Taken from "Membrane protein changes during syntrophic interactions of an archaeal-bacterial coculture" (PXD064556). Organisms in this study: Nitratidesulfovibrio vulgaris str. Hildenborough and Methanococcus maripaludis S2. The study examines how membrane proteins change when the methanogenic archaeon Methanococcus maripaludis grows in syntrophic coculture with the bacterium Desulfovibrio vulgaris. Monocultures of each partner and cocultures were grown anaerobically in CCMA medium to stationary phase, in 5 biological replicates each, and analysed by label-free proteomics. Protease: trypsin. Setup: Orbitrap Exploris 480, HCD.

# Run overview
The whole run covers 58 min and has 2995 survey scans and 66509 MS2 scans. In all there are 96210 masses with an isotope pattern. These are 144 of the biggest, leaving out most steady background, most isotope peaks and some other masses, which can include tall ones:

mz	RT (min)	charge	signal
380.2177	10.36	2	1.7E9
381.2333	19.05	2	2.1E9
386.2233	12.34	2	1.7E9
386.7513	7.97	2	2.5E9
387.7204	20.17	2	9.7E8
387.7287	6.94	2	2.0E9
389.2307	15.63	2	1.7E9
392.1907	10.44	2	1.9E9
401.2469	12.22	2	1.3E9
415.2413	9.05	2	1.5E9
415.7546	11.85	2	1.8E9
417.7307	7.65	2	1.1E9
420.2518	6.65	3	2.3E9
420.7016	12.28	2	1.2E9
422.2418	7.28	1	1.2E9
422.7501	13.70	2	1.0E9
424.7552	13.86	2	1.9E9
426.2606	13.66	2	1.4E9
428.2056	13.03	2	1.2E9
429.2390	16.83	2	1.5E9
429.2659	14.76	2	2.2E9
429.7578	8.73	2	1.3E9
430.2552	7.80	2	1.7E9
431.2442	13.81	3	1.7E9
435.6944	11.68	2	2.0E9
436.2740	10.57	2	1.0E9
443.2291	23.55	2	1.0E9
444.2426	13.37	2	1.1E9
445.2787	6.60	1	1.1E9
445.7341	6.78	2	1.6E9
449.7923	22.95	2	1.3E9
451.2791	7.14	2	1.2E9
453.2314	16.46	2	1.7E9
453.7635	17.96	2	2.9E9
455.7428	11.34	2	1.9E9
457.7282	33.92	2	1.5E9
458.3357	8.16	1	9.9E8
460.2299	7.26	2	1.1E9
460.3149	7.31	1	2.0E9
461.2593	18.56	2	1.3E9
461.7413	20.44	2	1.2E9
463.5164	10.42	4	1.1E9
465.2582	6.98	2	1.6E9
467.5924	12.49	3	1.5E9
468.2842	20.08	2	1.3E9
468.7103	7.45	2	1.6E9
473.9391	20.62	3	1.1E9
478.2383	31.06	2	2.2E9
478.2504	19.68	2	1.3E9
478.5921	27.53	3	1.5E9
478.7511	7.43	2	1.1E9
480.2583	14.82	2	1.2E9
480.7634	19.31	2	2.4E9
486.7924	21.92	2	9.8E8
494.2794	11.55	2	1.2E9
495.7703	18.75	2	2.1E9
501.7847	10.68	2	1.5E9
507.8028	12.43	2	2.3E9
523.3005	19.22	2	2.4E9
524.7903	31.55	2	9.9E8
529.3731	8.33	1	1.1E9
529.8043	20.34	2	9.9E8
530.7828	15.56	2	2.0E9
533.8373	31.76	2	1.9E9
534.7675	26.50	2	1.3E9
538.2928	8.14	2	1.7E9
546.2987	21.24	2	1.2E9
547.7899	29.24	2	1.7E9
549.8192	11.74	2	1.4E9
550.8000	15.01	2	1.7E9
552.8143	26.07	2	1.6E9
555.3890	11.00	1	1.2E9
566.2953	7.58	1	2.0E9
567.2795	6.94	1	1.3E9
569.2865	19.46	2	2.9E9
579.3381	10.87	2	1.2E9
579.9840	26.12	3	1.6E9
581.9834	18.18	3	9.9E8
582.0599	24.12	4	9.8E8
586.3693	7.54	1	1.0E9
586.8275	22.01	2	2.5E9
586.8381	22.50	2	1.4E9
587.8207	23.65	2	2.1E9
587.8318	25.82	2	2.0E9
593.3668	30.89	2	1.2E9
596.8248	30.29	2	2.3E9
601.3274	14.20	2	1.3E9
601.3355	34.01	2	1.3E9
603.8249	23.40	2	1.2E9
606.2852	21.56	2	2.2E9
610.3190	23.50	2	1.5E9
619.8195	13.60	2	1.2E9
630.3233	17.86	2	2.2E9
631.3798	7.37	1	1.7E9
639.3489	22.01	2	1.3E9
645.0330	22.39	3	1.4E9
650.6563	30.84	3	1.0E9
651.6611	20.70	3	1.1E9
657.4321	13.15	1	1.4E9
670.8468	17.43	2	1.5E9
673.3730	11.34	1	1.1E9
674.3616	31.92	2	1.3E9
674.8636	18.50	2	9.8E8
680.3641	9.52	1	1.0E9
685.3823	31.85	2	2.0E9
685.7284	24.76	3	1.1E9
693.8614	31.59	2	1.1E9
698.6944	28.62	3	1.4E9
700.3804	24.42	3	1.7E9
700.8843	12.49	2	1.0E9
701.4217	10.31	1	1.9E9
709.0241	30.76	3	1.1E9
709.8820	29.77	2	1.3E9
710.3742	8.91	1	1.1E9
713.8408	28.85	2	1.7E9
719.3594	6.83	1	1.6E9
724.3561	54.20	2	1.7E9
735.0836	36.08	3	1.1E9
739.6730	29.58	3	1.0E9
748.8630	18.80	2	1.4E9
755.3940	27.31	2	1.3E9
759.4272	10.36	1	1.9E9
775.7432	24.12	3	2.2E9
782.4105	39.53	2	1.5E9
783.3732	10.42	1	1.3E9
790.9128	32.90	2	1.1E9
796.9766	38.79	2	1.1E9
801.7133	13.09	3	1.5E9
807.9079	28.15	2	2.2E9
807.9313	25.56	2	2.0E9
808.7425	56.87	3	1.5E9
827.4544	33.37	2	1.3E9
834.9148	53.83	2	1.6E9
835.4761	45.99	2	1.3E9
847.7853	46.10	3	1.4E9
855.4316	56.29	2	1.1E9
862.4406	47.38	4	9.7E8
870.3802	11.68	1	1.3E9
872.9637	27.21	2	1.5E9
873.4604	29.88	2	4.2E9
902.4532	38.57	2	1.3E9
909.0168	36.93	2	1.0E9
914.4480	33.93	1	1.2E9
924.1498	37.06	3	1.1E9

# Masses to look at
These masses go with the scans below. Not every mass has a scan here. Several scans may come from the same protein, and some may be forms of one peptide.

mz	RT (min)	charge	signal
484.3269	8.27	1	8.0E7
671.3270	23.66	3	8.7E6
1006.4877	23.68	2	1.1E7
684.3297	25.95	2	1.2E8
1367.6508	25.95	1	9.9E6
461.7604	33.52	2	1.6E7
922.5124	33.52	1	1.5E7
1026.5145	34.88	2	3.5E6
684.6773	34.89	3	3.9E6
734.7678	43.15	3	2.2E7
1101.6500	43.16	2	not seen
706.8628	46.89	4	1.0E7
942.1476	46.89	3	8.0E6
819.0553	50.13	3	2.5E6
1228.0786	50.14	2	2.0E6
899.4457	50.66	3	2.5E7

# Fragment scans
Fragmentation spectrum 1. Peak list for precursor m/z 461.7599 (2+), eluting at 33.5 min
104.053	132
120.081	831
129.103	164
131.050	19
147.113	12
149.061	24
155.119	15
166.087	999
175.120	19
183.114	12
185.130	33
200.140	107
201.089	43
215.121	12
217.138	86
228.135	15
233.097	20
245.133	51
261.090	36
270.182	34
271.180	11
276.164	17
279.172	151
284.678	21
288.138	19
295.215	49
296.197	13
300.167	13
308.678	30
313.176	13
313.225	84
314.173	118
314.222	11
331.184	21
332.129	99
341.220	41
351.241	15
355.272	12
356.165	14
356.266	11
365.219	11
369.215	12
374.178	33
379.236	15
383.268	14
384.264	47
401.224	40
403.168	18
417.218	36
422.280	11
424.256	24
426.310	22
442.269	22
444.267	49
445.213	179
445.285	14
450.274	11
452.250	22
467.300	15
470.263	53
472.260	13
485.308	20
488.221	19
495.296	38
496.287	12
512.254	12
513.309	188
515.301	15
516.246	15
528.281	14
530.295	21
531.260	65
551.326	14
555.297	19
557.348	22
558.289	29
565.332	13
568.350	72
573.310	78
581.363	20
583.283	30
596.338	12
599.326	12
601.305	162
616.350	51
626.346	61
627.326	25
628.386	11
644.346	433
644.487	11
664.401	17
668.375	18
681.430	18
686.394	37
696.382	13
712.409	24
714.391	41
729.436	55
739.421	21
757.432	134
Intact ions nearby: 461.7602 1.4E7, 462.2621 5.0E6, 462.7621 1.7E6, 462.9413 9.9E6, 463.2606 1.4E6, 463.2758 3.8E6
Proposed peptide: AKIAEMLF
Confidence: 0.99
Source protein: A-type ATP synthase subunit E (atpE, Q6LYF0, Methanococcus maripaludis)
Marked peaks:
104.053	Imm-M
120.081	Imm-F
166.087	y1
183.114	b2-NH3
185.130	int IA
200.140	b2
201.089	int AE
217.138	int ML-CO
233.097	int EM-CO
245.133	int ML
261.090	int EM
279.172	y2
295.215	b3-H2O
296.197	b3-NH3
313.225	b3
314.173	int IAE
332.129	int AEM
356.165	int EML-H2O
356.266	a4
374.178	int EML
384.264	b4
442.269	int KIAE
445.213	int IAEM
485.308	a5
495.296	b5-H2O
513.309	b5
616.350	a6
627.326	b6-NH3
644.346	b6
729.436	a7
739.421	b7-H2O
757.432	b7

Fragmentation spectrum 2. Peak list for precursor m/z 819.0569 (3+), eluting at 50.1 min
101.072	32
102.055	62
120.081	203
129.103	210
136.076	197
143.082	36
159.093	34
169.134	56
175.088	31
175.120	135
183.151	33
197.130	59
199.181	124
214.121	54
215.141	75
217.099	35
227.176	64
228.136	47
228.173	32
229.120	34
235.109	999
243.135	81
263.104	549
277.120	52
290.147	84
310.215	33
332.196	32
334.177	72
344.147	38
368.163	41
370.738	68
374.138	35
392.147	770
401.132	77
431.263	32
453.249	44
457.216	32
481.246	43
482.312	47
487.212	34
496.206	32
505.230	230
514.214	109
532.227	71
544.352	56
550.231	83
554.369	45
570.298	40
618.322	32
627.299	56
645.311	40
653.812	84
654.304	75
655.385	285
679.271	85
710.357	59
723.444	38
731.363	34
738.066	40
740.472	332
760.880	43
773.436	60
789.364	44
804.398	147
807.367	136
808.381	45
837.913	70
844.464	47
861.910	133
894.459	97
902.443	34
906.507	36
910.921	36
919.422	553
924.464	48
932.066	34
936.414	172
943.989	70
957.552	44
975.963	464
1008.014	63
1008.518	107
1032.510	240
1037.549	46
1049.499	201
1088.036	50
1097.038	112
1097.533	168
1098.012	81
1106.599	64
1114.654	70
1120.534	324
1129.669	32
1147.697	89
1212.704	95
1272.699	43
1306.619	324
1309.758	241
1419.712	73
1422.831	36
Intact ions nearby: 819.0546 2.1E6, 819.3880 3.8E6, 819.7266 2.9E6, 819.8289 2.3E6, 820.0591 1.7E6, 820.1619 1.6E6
Proposed peptide: DFELIDDSTLWALEKEMEDR
Confidence: 0.99
Source protein: A-type ATP synthase subunit E (atpE, Q6LYF0, Methanococcus maripaludis)
Marked peaks:
102.055	Imm-E
120.081	Imm-F
159.093	Imm-W
175.120	y1
197.130	int TL-H2O
199.181	int LI-CO
215.141	int TL
227.176	int LI
229.120	int ID
235.109	a2
243.135	int EL
263.104	b2
277.120	int FE
290.147	y2
344.147	int IDD
374.138	b3-H2O
392.147	b3
505.230	b4
532.227	y4-H2O
550.231	y4
618.322	b5
653.812	y10²⁺
679.271	y5
710.357	y11²⁺
760.880	y12²⁺
789.364	y6-H2O
804.398	y13²⁺
807.367	y6
861.910	y14²⁺
910.921	y15-NH3²⁺
919.422	y15²⁺
936.414	y7
975.963	y16²⁺
1032.510	y17²⁺
1049.499	y8
1088.036	y18-H2O²⁺
1097.038	y18²⁺
1097.533	y18²⁺ 13C
1120.534	y9
1306.619	y10
1419.712	y11
Probably co-isolated: IGYFLNVVKLPPDFIPVLVGQK/3 at m/z 819.49, with y3 332.196, b3 334.177, y4 431.263, b4 481.246, y5 544.352, y7 740.472, b10 1147.697, y11 1212.704, y12 1309.758

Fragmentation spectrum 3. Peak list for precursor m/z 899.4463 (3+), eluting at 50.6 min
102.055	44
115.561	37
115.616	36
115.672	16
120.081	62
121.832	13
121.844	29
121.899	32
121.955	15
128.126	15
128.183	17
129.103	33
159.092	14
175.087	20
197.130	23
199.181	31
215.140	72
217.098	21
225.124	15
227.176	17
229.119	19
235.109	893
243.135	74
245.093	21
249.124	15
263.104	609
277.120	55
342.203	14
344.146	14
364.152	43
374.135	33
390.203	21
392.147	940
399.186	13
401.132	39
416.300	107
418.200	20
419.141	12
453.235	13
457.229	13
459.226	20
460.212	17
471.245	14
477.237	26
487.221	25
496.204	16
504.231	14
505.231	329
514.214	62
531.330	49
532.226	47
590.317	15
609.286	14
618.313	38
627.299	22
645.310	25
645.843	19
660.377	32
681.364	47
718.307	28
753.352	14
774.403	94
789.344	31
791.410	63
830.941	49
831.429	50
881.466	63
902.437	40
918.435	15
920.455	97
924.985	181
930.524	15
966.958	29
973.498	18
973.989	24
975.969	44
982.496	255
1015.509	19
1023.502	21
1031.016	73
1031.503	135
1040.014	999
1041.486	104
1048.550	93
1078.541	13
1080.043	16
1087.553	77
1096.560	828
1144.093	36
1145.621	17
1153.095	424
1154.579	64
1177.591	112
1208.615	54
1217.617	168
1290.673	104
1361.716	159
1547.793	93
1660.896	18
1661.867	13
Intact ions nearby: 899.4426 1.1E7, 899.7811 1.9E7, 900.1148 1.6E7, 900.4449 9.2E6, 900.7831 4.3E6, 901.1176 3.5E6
Relative to scan 2, the neutral mass is about 241.17 Da heavier. The peaks in common include that scan's b2, b3, b4 and b5. Moved by the same mass: scan 2's y4 to 791.410 (y6 here), y5 to 920.455 (y7 here), y6 to 1048.550 (y8 here), y7 to 1177.591 (y9 here), y8 to 1290.673 (y10 here).
Proposed peptide: DFELIDDSTLWALEKEMEDRLK
Confidence: 0.99
Source protein: A-type ATP synthase subunit E (atpE, Q6LYF0, Methanococcus maripaludis)
Marked peaks:
102.055	Imm-E
120.081	Imm-F
129.103	y1-H2O
159.092	Imm-W
197.130	int TL-H2O
199.181	int LI-CO
215.140	int TL
225.124	int EL-H2O
227.176	int LI
229.119	int ID
235.109	a2
243.135	int EL
245.093	b2-H2O
249.124	int FE-CO
263.104	b2
277.120	int FE
342.203	int LID
344.146	int IDD
364.152	a3
374.135	b3-H2O
390.203	int FEL
392.147	b3
416.300	y3
419.141	int DDST
457.229	int LIDD
471.245	int ELID
477.237	a4
487.221	b4-H2O
505.231	b4
531.330	y4
590.317	a5
618.313	b5
645.843	y10²⁺
681.364	y11²⁺
774.403	y12²⁺
791.410	y6
830.941	y13²⁺
881.466	y14²⁺
902.437	y7-H2O
920.455	y7
924.985	y15²⁺
973.498	y16-H2O²⁺
973.989	y16-NH3²⁺
982.496	y16²⁺
1040.014	y17²⁺
1048.550	y8
1087.553	y18-H2O²⁺
1096.560	y18²⁺
1144.093	y19-H2O²⁺
1153.095	y19²⁺
1177.591	y9
1208.615	y20-H2O²⁺
1217.617	y20²⁺
1290.673	y10
1361.716	y11
1547.793	y12

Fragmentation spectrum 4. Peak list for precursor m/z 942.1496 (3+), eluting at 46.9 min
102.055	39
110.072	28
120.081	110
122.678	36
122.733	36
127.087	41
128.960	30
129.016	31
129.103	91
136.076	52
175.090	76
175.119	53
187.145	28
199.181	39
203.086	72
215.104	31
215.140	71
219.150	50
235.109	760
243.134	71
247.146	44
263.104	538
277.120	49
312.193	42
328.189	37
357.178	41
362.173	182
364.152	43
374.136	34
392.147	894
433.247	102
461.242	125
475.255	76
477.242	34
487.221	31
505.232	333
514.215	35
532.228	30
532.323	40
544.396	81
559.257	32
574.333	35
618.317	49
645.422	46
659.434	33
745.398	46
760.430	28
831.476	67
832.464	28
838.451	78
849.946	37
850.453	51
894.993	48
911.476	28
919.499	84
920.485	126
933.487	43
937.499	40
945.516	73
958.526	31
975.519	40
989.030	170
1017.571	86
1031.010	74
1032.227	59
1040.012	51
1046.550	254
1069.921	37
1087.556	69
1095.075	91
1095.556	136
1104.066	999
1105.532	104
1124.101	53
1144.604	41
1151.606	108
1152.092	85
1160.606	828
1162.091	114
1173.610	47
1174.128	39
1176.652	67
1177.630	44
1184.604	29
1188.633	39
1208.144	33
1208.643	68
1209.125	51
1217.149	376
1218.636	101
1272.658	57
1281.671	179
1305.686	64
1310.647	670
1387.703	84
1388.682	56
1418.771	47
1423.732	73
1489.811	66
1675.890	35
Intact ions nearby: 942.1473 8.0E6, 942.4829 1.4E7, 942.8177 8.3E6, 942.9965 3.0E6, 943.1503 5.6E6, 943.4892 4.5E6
Relative to scan 3, the neutral mass is about 128.11 Da heavier. The peaks in common include scan 3's b2, b3, b4 and b5. Shifted by that mass: that scan's y6 to 919.499 (y7 here), y8 to 1176.652 (y9 here), y9 to 1305.686 (y10 here), y10 to 1418.771 (y11 here), y11 to 1489.811 (y12 here).
Proposed peptide: DFELIDDSTLWALEKEMEDRLKK
Confidence: 0.99
Source protein: A-type ATP synthase subunit E (atpE, Q6LYF0, Methanococcus maripaludis)
Marked peaks:
102.055	Imm-E
120.081	Imm-F
129.103	y1-H2O
187.145	int TL-CO
215.140	int TL
235.109	a2
243.134	int EL
263.104	b2
277.120	int FE
364.152	a3
374.136	b3-H2O
392.147	b3
487.221	b4-H2O
505.232	b4
544.396	y4
618.317	b5
838.451	y13²⁺
894.993	y14²⁺
919.499	y7
945.516	y15²⁺
989.030	y16²⁺
1046.550	y17²⁺
1095.556	y18-NH3²⁺
1104.066	y18²⁺
1151.606	y19-H2O²⁺
1152.092	y19-NH3²⁺
1160.606	y19²⁺
1176.652	y9
1208.144	y20-H2O²⁺
1208.643	y20-NH3²⁺
1217.149	y20²⁺
1272.658	y21-H2O²⁺
1281.671	y21²⁺
1305.686	y10
1418.771	y11
1489.811	y12
1675.890	y13

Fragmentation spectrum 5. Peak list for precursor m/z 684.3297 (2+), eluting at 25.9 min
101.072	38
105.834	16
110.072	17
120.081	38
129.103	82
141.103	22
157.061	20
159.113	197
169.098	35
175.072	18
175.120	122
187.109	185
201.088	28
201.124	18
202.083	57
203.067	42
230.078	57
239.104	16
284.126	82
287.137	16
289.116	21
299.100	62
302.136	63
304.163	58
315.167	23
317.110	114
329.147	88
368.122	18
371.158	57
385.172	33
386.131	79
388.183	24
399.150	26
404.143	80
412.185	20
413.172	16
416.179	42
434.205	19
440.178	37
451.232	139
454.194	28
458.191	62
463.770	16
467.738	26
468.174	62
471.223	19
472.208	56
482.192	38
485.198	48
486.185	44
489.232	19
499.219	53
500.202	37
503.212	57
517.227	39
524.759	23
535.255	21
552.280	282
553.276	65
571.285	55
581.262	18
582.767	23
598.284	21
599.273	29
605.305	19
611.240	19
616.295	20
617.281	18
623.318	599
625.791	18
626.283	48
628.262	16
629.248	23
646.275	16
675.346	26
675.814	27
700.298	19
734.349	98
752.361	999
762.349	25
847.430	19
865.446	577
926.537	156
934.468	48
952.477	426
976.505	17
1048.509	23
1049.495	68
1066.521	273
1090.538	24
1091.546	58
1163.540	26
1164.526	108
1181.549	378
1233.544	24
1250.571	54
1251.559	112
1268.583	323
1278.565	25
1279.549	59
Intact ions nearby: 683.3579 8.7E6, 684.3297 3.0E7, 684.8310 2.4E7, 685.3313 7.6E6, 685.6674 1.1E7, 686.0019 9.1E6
Proposed peptide: VSDNSLEATFER
Confidence: 0.99
Source protein: A-type ATP synthase subunit E (atpE, Q6LYF0, Methanococcus maripaludis)
Marked peaks:
120.081	Imm-F
159.113	a2
169.098	b2-H2O
175.072	int SD-CO
175.120	y1
187.109	b2
201.088	int EA
201.124	int SL
202.083	int NS
203.067	int SD
230.078	int DN
284.126	b3-H2O
287.137	y2-NH3
299.100	int SDN-H2O
302.136	b3
304.163	y2
315.167	int NSL
317.110	int SDN
388.183	a4
399.150	b4-NH3
404.143	int SDNS
416.179	b4
434.205	y3-NH3
451.232	y3
467.738	y8-H2O²⁺
485.198	b5-H2O
486.185	b5-NH3
503.212	b5
524.759	y9-H2O²⁺
535.255	y4-NH3
552.280	y4
582.767	y10-NH3²⁺
598.284	b6-H2O
599.273	b6-NH3
605.305	y5-H2O
616.295	b6
623.318	y5
625.791	y11-H2O²⁺
626.283	y11-NH3²⁺
675.814	parent-NH3²⁺
734.349	y6-H2O
752.361	y6
847.430	y7-H2O
865.446	y7
934.468	y8-H2O
952.477	y8
1048.509	y9-H2O
1049.495	y9-NH3
1066.521	y9
1163.540	y10-H2O
1164.526	y10-NH3
1181.549	y10
1250.571	y11-H2O
1251.559	y11-NH3
1268.583	y11

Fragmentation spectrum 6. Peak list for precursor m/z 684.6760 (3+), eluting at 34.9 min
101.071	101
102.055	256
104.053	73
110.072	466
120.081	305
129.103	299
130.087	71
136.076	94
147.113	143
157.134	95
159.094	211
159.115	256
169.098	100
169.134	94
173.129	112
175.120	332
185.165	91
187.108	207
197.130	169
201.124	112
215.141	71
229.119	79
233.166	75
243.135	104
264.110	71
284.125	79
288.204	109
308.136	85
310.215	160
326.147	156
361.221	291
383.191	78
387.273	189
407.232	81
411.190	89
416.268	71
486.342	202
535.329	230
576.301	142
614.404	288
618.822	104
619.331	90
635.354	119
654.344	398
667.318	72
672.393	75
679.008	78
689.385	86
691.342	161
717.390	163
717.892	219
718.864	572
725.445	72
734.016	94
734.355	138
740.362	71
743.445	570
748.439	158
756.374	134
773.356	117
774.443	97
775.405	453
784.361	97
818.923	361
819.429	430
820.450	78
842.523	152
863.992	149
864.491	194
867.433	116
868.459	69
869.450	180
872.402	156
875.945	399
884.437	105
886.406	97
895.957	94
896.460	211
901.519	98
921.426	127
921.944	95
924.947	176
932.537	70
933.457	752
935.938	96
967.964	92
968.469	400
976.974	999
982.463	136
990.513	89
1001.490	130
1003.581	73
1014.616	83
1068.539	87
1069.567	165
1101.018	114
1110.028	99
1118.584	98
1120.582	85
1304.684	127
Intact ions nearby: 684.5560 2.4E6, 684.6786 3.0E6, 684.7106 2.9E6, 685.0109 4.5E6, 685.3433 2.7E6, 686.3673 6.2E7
Proposed peptide: VSDNSLEATFERNLDSVR
Confidence: 0.99
Source protein: A-type ATP synthase subunit E (atpE, Q6LYF0, Methanococcus maripaludis)
Marked peaks:
102.055	Imm-E
120.081	Imm-F
159.115	a2
169.098	b2-H2O
175.120	y1
187.108	b2
284.125	b3-H2O
361.221	y3
618.822	y10²⁺
654.344	y11²⁺
718.864	y12²⁺
775.405	y13²⁺
818.923	y14²⁺
819.429	y14²⁺ 13C
867.433	y15-NH3²⁺
875.945	y15²⁺
924.947	y16-NH3²⁺
933.457	y16²⁺
967.964	y17-H2O²⁺
968.469	y17-NH3²⁺
976.974	y17²⁺
Probably co-isolated: STHPVLIWDALFHPYKK/3 at m/z 684.71, with y1 147.113, b3 326.147, y4 535.329, b6 635.354, b7 748.439, y7 932.537, y8 1003.581, b10 1120.582, y10 1304.684

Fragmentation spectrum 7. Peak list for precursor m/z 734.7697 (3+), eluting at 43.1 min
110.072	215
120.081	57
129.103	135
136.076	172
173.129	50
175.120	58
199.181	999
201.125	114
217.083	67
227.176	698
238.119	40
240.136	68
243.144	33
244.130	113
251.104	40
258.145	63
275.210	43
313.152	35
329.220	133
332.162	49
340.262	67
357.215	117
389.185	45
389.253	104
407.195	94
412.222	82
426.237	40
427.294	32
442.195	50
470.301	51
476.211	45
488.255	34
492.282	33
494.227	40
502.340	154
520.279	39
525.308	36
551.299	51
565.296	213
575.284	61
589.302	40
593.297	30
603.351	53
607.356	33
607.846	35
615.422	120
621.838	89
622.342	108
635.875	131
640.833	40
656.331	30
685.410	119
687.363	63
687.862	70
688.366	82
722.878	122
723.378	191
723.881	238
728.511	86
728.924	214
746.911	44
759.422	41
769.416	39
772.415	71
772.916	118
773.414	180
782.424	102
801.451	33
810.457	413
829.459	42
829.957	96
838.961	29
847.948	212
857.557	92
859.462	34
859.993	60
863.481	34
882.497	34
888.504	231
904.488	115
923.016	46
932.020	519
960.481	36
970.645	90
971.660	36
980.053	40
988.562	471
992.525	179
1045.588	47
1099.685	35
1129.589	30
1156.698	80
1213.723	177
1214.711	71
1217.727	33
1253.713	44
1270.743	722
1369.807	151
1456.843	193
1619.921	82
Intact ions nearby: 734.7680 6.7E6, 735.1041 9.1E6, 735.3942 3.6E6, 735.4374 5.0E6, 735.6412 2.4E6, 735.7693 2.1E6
Proposed peptide: LIISGVYSVGGGELELLLNKK
Confidence: 0.99
Source protein: A-type ATP synthase subunit E (atpE, Q6LYF0, Methanococcus maripaludis)
Marked peaks:
129.103	y1-H2O
136.076	Imm-Y
173.129	int IS-CO
199.181	a2
201.125	int IS
227.176	b2
240.136	int ISG-H2O
244.130	int SGV
251.104	int YS
258.145	int ISG
275.210	y2
340.262	b3
357.215	int ISGV
389.253	y3
407.195	int SGVY
427.294	b4
502.340	y4
615.422	y5
635.875	y12²⁺
685.410	y13²⁺
728.511	y6
728.924	y14²⁺
801.451	y15-H2O²⁺
810.457	y15²⁺
857.557	y7
859.993	y16²⁺
888.504	y17²⁺
923.016	y18-H2O²⁺
932.020	y18²⁺
970.645	y8
980.053	y19-NH3²⁺
988.562	y19²⁺
1099.685	y9
1156.698	y10
1213.723	y11
1253.713	y12-NH3
1270.743	y12
1369.807	y13
1456.843	y14
1619.921	y15

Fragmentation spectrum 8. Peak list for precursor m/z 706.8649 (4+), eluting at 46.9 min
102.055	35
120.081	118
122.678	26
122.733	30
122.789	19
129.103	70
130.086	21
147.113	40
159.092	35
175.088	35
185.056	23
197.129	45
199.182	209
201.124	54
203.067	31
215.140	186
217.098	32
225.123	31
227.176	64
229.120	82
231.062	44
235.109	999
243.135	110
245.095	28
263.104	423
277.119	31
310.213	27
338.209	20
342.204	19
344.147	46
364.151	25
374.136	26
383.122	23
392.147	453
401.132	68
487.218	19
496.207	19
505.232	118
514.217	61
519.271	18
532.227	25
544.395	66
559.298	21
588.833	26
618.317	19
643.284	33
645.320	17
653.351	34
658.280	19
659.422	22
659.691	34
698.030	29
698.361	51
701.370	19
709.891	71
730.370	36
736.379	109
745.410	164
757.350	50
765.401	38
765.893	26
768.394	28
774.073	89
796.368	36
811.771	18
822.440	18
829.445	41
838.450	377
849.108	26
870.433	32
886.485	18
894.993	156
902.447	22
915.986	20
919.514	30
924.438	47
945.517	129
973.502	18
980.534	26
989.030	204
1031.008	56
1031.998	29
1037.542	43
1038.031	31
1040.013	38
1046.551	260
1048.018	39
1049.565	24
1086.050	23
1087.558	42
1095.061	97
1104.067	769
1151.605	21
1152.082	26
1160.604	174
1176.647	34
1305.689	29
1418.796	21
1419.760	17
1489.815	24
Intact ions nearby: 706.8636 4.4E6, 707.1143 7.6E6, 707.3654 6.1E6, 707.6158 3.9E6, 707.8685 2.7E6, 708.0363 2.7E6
The same neutral mass as scan 4, at another charge and at about the same time. Shared peaks include scan 4's y12, y13²⁺, y14²⁺, y15²⁺, y16²⁺, y17²⁺, y18²⁺ and y19²⁺.
Proposed peptide: DFELIDDSTLWALEKEMEDRLKK
Confidence: 0.99
Source protein: A-type ATP synthase subunit E (atpE, Q6LYF0, Methanococcus maripaludis)
Marked peaks:
102.055	Imm-E
120.081	Imm-F
129.103	y1-H2O
130.086	y1-NH3
147.113	y1
159.092	Imm-W
185.056	int DS-H2O
197.129	int TL-H2O
199.182	int LI-CO
201.124	int ID-CO
203.067	int DS
215.140	int TL
225.123	int EL-H2O
227.176	int LI
229.120	int ID
231.062	int DD
235.109	a2
243.135	int EL
245.095	b2-H2O
263.104	b2
277.119	int FE
342.204	int LID
344.147	int IDD
364.151	a3
374.136	b3-H2O
392.147	b3
487.218	b4-H2O
505.232	b4
544.395	y4
559.298	y13³⁺
588.833	y9²⁺
618.317	b5
653.351	y10²⁺
659.422	y5
659.691	y16³⁺
698.030	y17³⁺
698.361	y17³⁺ 13C
701.370	y11-NH3²⁺
709.891	y11²⁺
736.379	y18³⁺
745.410	y12²⁺
774.073	y19³⁺
811.771	y20³⁺
829.445	y13-H2O²⁺
838.450	y13²⁺
886.485	y14-NH3²⁺
894.993	y14²⁺
919.514	y7
945.517	y15²⁺
989.030	y16²⁺
1037.542	y17-H2O²⁺
1038.031	y17-NH3²⁺
1046.551	y17²⁺
1095.061	y18-H2O²⁺
1104.067	y18²⁺
1151.605	y19-H2O²⁺
1152.082	y19-NH3²⁺
1160.604	y19²⁺
1176.647	y9
1305.689	y10
1489.815	y12
Probably co-isolated: MHFQNVILTLQNYWASR/3 at m/z 707.70, with y4 519.271, b5 658.280, b6 757.350, b7 870.433, y7 924.438

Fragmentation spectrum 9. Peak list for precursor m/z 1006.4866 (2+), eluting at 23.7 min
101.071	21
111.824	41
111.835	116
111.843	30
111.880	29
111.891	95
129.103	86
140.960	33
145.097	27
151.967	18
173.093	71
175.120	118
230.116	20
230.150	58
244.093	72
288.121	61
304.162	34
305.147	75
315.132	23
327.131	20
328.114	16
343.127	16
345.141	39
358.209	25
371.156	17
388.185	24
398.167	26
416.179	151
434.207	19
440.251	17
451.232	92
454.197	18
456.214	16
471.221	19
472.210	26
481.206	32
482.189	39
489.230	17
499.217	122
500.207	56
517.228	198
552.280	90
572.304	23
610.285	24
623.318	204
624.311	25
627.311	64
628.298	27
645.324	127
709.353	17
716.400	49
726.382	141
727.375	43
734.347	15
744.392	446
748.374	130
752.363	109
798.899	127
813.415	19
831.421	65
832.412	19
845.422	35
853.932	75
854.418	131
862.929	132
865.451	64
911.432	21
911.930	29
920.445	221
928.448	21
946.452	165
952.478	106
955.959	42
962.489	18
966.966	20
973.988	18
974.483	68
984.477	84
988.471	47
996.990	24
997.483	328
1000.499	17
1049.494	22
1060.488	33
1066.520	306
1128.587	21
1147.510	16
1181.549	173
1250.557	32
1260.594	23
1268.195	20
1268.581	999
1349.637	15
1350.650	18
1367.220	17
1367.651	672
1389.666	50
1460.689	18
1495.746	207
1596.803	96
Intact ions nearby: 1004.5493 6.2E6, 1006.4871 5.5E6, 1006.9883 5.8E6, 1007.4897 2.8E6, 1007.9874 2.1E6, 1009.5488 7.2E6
Relative to scan 5, this peptide measures about 644.31 Da heavier. Recurring here: scan 5's y4, y5, y6, y7, y8, y9, y10 and y11. Shifted by that mass: that scan's b2 to 831.421 (b8 here), b3 to 946.452 (b9 here), b4 to 1060.488 (b10 here).
Proposed peptide: TADQTKVSDNSLEATFER
Confidence: 0.99
Source protein: A-type ATP synthase subunit E (atpE, Q6LYF0, Methanococcus maripaludis)
Marked peaks:
101.071	Imm-Q
145.097	a2
173.093	b2
175.120	y1
230.116	int QT
230.150	int TK
244.093	int DQ
288.121	b3
304.162	y2
315.132	int ADQ
327.131	int DQT-H2O
345.141	int DQT
358.209	int QTK
388.185	a4
398.167	b4-H2O
416.179	b4
434.207	y3-NH3
451.232	y3
489.230	a5
499.217	b5-H2O
517.228	b5
552.280	y4
623.318	y5
627.311	b6-H2O
628.298	b6-NH3
645.324	b6
716.400	a7
726.382	b7-H2O
734.347	y6-H2O
744.392	b7
748.374	y13²⁺
752.363	y6
798.899	y14²⁺
813.415	b8-H2O
831.421	b8
853.932	y15-H2O²⁺
854.418	y15-NH3²⁺
862.929	y15²⁺
865.451	y7
911.432	y16-H2O²⁺
911.930	y16-NH3²⁺
920.445	y16²⁺
928.448	b9-H2O
946.452	b9
952.478	y8
955.959	y17²⁺
997.483	parent-H2O²⁺
1049.494	y9-NH3
1060.488	b10
1066.520	y9
1181.549	y10
1268.581	y11
1349.637	y12-H2O
1350.650	y12-H2O 13C
1367.651	y12
1389.666	b13
1460.689	b14
1495.746	y13
1596.803	y14

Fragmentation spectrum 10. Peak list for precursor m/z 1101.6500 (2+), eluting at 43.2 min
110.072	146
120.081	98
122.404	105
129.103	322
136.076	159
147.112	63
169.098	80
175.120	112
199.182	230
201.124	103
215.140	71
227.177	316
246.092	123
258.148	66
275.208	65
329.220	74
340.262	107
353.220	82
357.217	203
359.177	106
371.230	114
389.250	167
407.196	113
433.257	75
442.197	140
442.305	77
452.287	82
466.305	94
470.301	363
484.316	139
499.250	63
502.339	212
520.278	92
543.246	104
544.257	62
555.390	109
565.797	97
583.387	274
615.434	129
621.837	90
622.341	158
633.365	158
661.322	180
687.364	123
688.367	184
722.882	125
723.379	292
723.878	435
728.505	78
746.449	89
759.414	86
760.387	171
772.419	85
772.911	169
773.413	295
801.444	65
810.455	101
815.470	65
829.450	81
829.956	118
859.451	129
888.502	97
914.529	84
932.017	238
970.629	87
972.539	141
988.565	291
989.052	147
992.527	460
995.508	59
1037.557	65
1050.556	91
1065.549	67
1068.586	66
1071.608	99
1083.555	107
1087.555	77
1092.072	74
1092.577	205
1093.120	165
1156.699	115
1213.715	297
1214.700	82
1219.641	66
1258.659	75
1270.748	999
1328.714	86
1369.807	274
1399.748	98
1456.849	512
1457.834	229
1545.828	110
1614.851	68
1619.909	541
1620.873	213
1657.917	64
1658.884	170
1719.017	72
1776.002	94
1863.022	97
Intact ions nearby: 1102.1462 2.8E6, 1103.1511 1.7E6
The same neutral mass as scan 7, at another charge and at about the same time. The peaks in common include scan 7's y12, y13, y14, y15, y15²⁺, y17²⁺, y18²⁺ and y19²⁺.
Proposed peptide: LIISGVYSVGGGELELLLNKK
Confidence: 0.99
Source protein: A-type ATP synthase subunit E (atpE, Q6LYF0, Methanococcus maripaludis)
Marked peaks:
129.103	y1-H2O
136.076	Imm-Y
147.112	y1
199.182	a2
227.177	b2
258.148	int ISG
275.208	y2
340.262	b3
357.217	int ISGV
371.230	int IISG
389.250	y3
407.196	int SGVY
466.305	b5-H2O
484.316	b5
502.339	y4
555.390	a6
583.387	b6
728.505	y6
746.449	b7
801.444	y15-H2O²⁺
810.455	y15²⁺
815.470	b8-H2O
888.502	y17²⁺
914.529	b9-H2O
932.017	y18²⁺
970.629	y8
988.565	y19²⁺
1093.120	parent-NH3²⁺
1156.699	y10
1213.715	y11
1270.748	y12
1369.807	y13
1456.849	y14
1619.909	y15
1776.002	y17
1863.022	y18

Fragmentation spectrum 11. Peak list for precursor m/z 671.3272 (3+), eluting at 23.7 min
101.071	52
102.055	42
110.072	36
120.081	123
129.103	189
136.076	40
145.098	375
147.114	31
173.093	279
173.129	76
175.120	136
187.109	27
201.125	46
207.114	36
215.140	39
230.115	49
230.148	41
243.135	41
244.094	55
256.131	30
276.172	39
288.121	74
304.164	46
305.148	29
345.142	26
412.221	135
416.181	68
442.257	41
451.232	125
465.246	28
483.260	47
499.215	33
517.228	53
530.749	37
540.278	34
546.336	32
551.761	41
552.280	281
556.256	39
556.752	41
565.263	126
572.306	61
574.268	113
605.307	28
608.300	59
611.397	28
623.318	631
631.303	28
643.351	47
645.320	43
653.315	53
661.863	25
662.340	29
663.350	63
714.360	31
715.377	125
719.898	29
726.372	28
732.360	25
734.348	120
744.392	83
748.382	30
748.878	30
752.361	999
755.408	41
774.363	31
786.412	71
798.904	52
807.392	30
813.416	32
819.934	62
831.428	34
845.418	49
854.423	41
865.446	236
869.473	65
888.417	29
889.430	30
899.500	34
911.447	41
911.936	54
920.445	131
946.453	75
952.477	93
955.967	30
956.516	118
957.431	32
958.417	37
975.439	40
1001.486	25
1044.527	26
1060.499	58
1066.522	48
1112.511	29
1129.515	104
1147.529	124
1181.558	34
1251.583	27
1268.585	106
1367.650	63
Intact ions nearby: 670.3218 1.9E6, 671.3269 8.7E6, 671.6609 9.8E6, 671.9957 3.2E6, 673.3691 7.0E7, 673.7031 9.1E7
Same neutral mass as scan 9, at another charge and at about the same time. Shared peaks include scan 9's y9, y10, y11, y12, y13²⁺, y14²⁺, y16²⁺ and y17²⁺.
Proposed peptide: TADQTKVSDNSLEATFER
Confidence: 0.99
Source protein: A-type ATP synthase subunit E (atpE, Q6LYF0, Methanococcus maripaludis)
Marked peaks:
101.071	Imm-Q
102.055	Imm-E
120.081	Imm-F
145.098	a2
173.093	b2
173.129	int SL-CO
175.120	y1
201.125	int SL
215.140	int LE-CO
230.115	int QT
243.135	int LE
244.094	int DQ
288.121	b3
304.164	y2
345.142	int DQT
416.181	b4
451.232	y3
499.215	b5-H2O
517.228	b5
530.749	b10²⁺
552.280	y4
565.263	b11-H2O²⁺
574.268	b11²⁺
605.307	y5-H2O
623.318	y5
645.320	b6
734.348	y6-H2O
744.392	b7
748.382	y13²⁺
748.878	y13²⁺ 13C
752.361	y6
798.904	y14²⁺
813.416	b8-H2O
831.428	b8
854.423	y15-NH3²⁺
865.446	y7
911.447	y16-H2O²⁺
911.936	y16-NH3²⁺
920.445	y16²⁺
946.453	b9
952.477	y8
955.967	y17²⁺
1060.499	b10
1066.522	y9
1129.515	b11-H2O
1147.529	b11
1181.558	y10
1268.585	y11
1367.650	y12
Probably co-isolated: SVTVGLAPGESGLR/2 at m/z 671.87, with b2 187.109, y7 715.377, y8 786.412, y9 899.500, y10 956.516

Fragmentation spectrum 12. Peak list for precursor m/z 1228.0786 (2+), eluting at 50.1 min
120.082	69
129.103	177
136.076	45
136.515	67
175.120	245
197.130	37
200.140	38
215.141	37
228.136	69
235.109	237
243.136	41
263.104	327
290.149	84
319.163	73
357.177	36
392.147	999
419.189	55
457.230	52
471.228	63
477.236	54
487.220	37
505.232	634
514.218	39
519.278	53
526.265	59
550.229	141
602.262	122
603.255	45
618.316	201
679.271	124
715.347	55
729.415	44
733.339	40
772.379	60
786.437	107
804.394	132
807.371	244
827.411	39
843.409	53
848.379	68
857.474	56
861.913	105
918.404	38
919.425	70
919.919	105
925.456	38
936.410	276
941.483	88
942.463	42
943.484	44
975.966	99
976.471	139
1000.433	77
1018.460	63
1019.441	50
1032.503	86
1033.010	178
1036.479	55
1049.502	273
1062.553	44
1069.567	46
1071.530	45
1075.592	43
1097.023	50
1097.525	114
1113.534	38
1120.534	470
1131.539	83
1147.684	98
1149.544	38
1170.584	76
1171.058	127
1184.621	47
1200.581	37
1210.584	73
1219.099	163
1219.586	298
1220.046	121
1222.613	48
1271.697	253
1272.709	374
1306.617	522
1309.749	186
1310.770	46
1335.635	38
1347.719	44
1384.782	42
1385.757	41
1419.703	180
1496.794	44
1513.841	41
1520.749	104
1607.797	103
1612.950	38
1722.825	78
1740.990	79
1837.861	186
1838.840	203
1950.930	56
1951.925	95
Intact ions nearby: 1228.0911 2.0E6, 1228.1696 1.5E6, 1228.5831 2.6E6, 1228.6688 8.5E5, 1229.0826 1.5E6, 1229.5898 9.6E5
Same neutral mass as scan 2, in a different charge state and at about the same time. Shared peaks include that scan's y10, y11, y13²⁺, y14²⁺, y15²⁺, y16²⁺, y17²⁺ and y18²⁺.
Proposed peptide: DFELIDDSTLWALEKEMEDR
Confidence: 0.99
Source protein: A-type ATP synthase subunit E (atpE, Q6LYF0, Methanococcus maripaludis)
Marked peaks:
120.082	Imm-F
175.120	y1
197.130	int TL-H2O
215.141	int TL
235.109	a2
243.136	int EL
263.104	b2
290.149	y2
392.147	b3
419.189	y3
457.230	int LIDD
477.236	a4
487.220	b4-H2O
505.232	b4
550.229	y4
618.316	b5
679.271	y5
715.347	b6-H2O
733.339	b6
804.394	y13²⁺
807.371	y6
848.379	b7
861.913	y14²⁺
918.404	y7-H2O
919.425	y15²⁺
919.919	y15²⁺ 13C
936.410	y7
975.966	y16²⁺
976.471	y16²⁺ 13C
1018.460	b9-H2O
1032.503	y17²⁺
1033.010	y17²⁺ 13C
1049.502	y8
1097.023	y18²⁺
1097.525	y18²⁺ 13C
1120.534	y9
1131.539	b10-H2O
1149.544	b10
1170.584	y19²⁺
1219.586	parent-NH3²⁺
1306.617	y10
1335.635	b11
1419.703	y11
1520.749	y12
1607.797	y13
1722.825	y14
1837.861	y15
1950.930	y16
1951.925	y16 13C

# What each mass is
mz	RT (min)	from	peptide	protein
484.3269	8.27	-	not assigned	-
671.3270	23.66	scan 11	TADQTKVSDNSLEATFER	atpE
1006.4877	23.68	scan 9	TADQTKVSDNSLEATFER	atpE
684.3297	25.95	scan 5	VSDNSLEATFER	atpE
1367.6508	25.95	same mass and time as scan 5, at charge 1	VSDNSLEATFER	atpE
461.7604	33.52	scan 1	AKIAEMLF	atpE
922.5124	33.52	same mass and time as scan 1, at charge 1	AKIAEMLF	atpE
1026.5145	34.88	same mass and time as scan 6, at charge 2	VSDNSLEATFERNLDSVR	atpE
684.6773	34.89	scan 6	VSDNSLEATFERNLDSVR	atpE
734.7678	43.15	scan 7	LIISGVYSVGGGELELLLNKK	atpE
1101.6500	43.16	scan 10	LIISGVYSVGGGELELLLNKK	atpE
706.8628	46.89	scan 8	DFELIDDSTLWALEKEMEDRLKK	atpE
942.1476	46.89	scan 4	DFELIDDSTLWALEKEMEDRLKK	atpE
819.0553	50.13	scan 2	DFELIDDSTLWALEKEMEDR	atpE
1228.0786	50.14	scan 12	DFELIDDSTLWALEKEMEDR	atpE
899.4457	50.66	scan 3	DFELIDDSTLWALEKEMEDRLK	atpE

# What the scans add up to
- Scans 1, 2, 3, 4, 5, 6, 7, 8, 9, 10, 11 and 12: 8 peptides of A-type ATP synthase subunit E (atpE, Q6LYF0, Methanococcus maripaludis). These scans cover residues 109-152 and 172-203 of its 203 residues.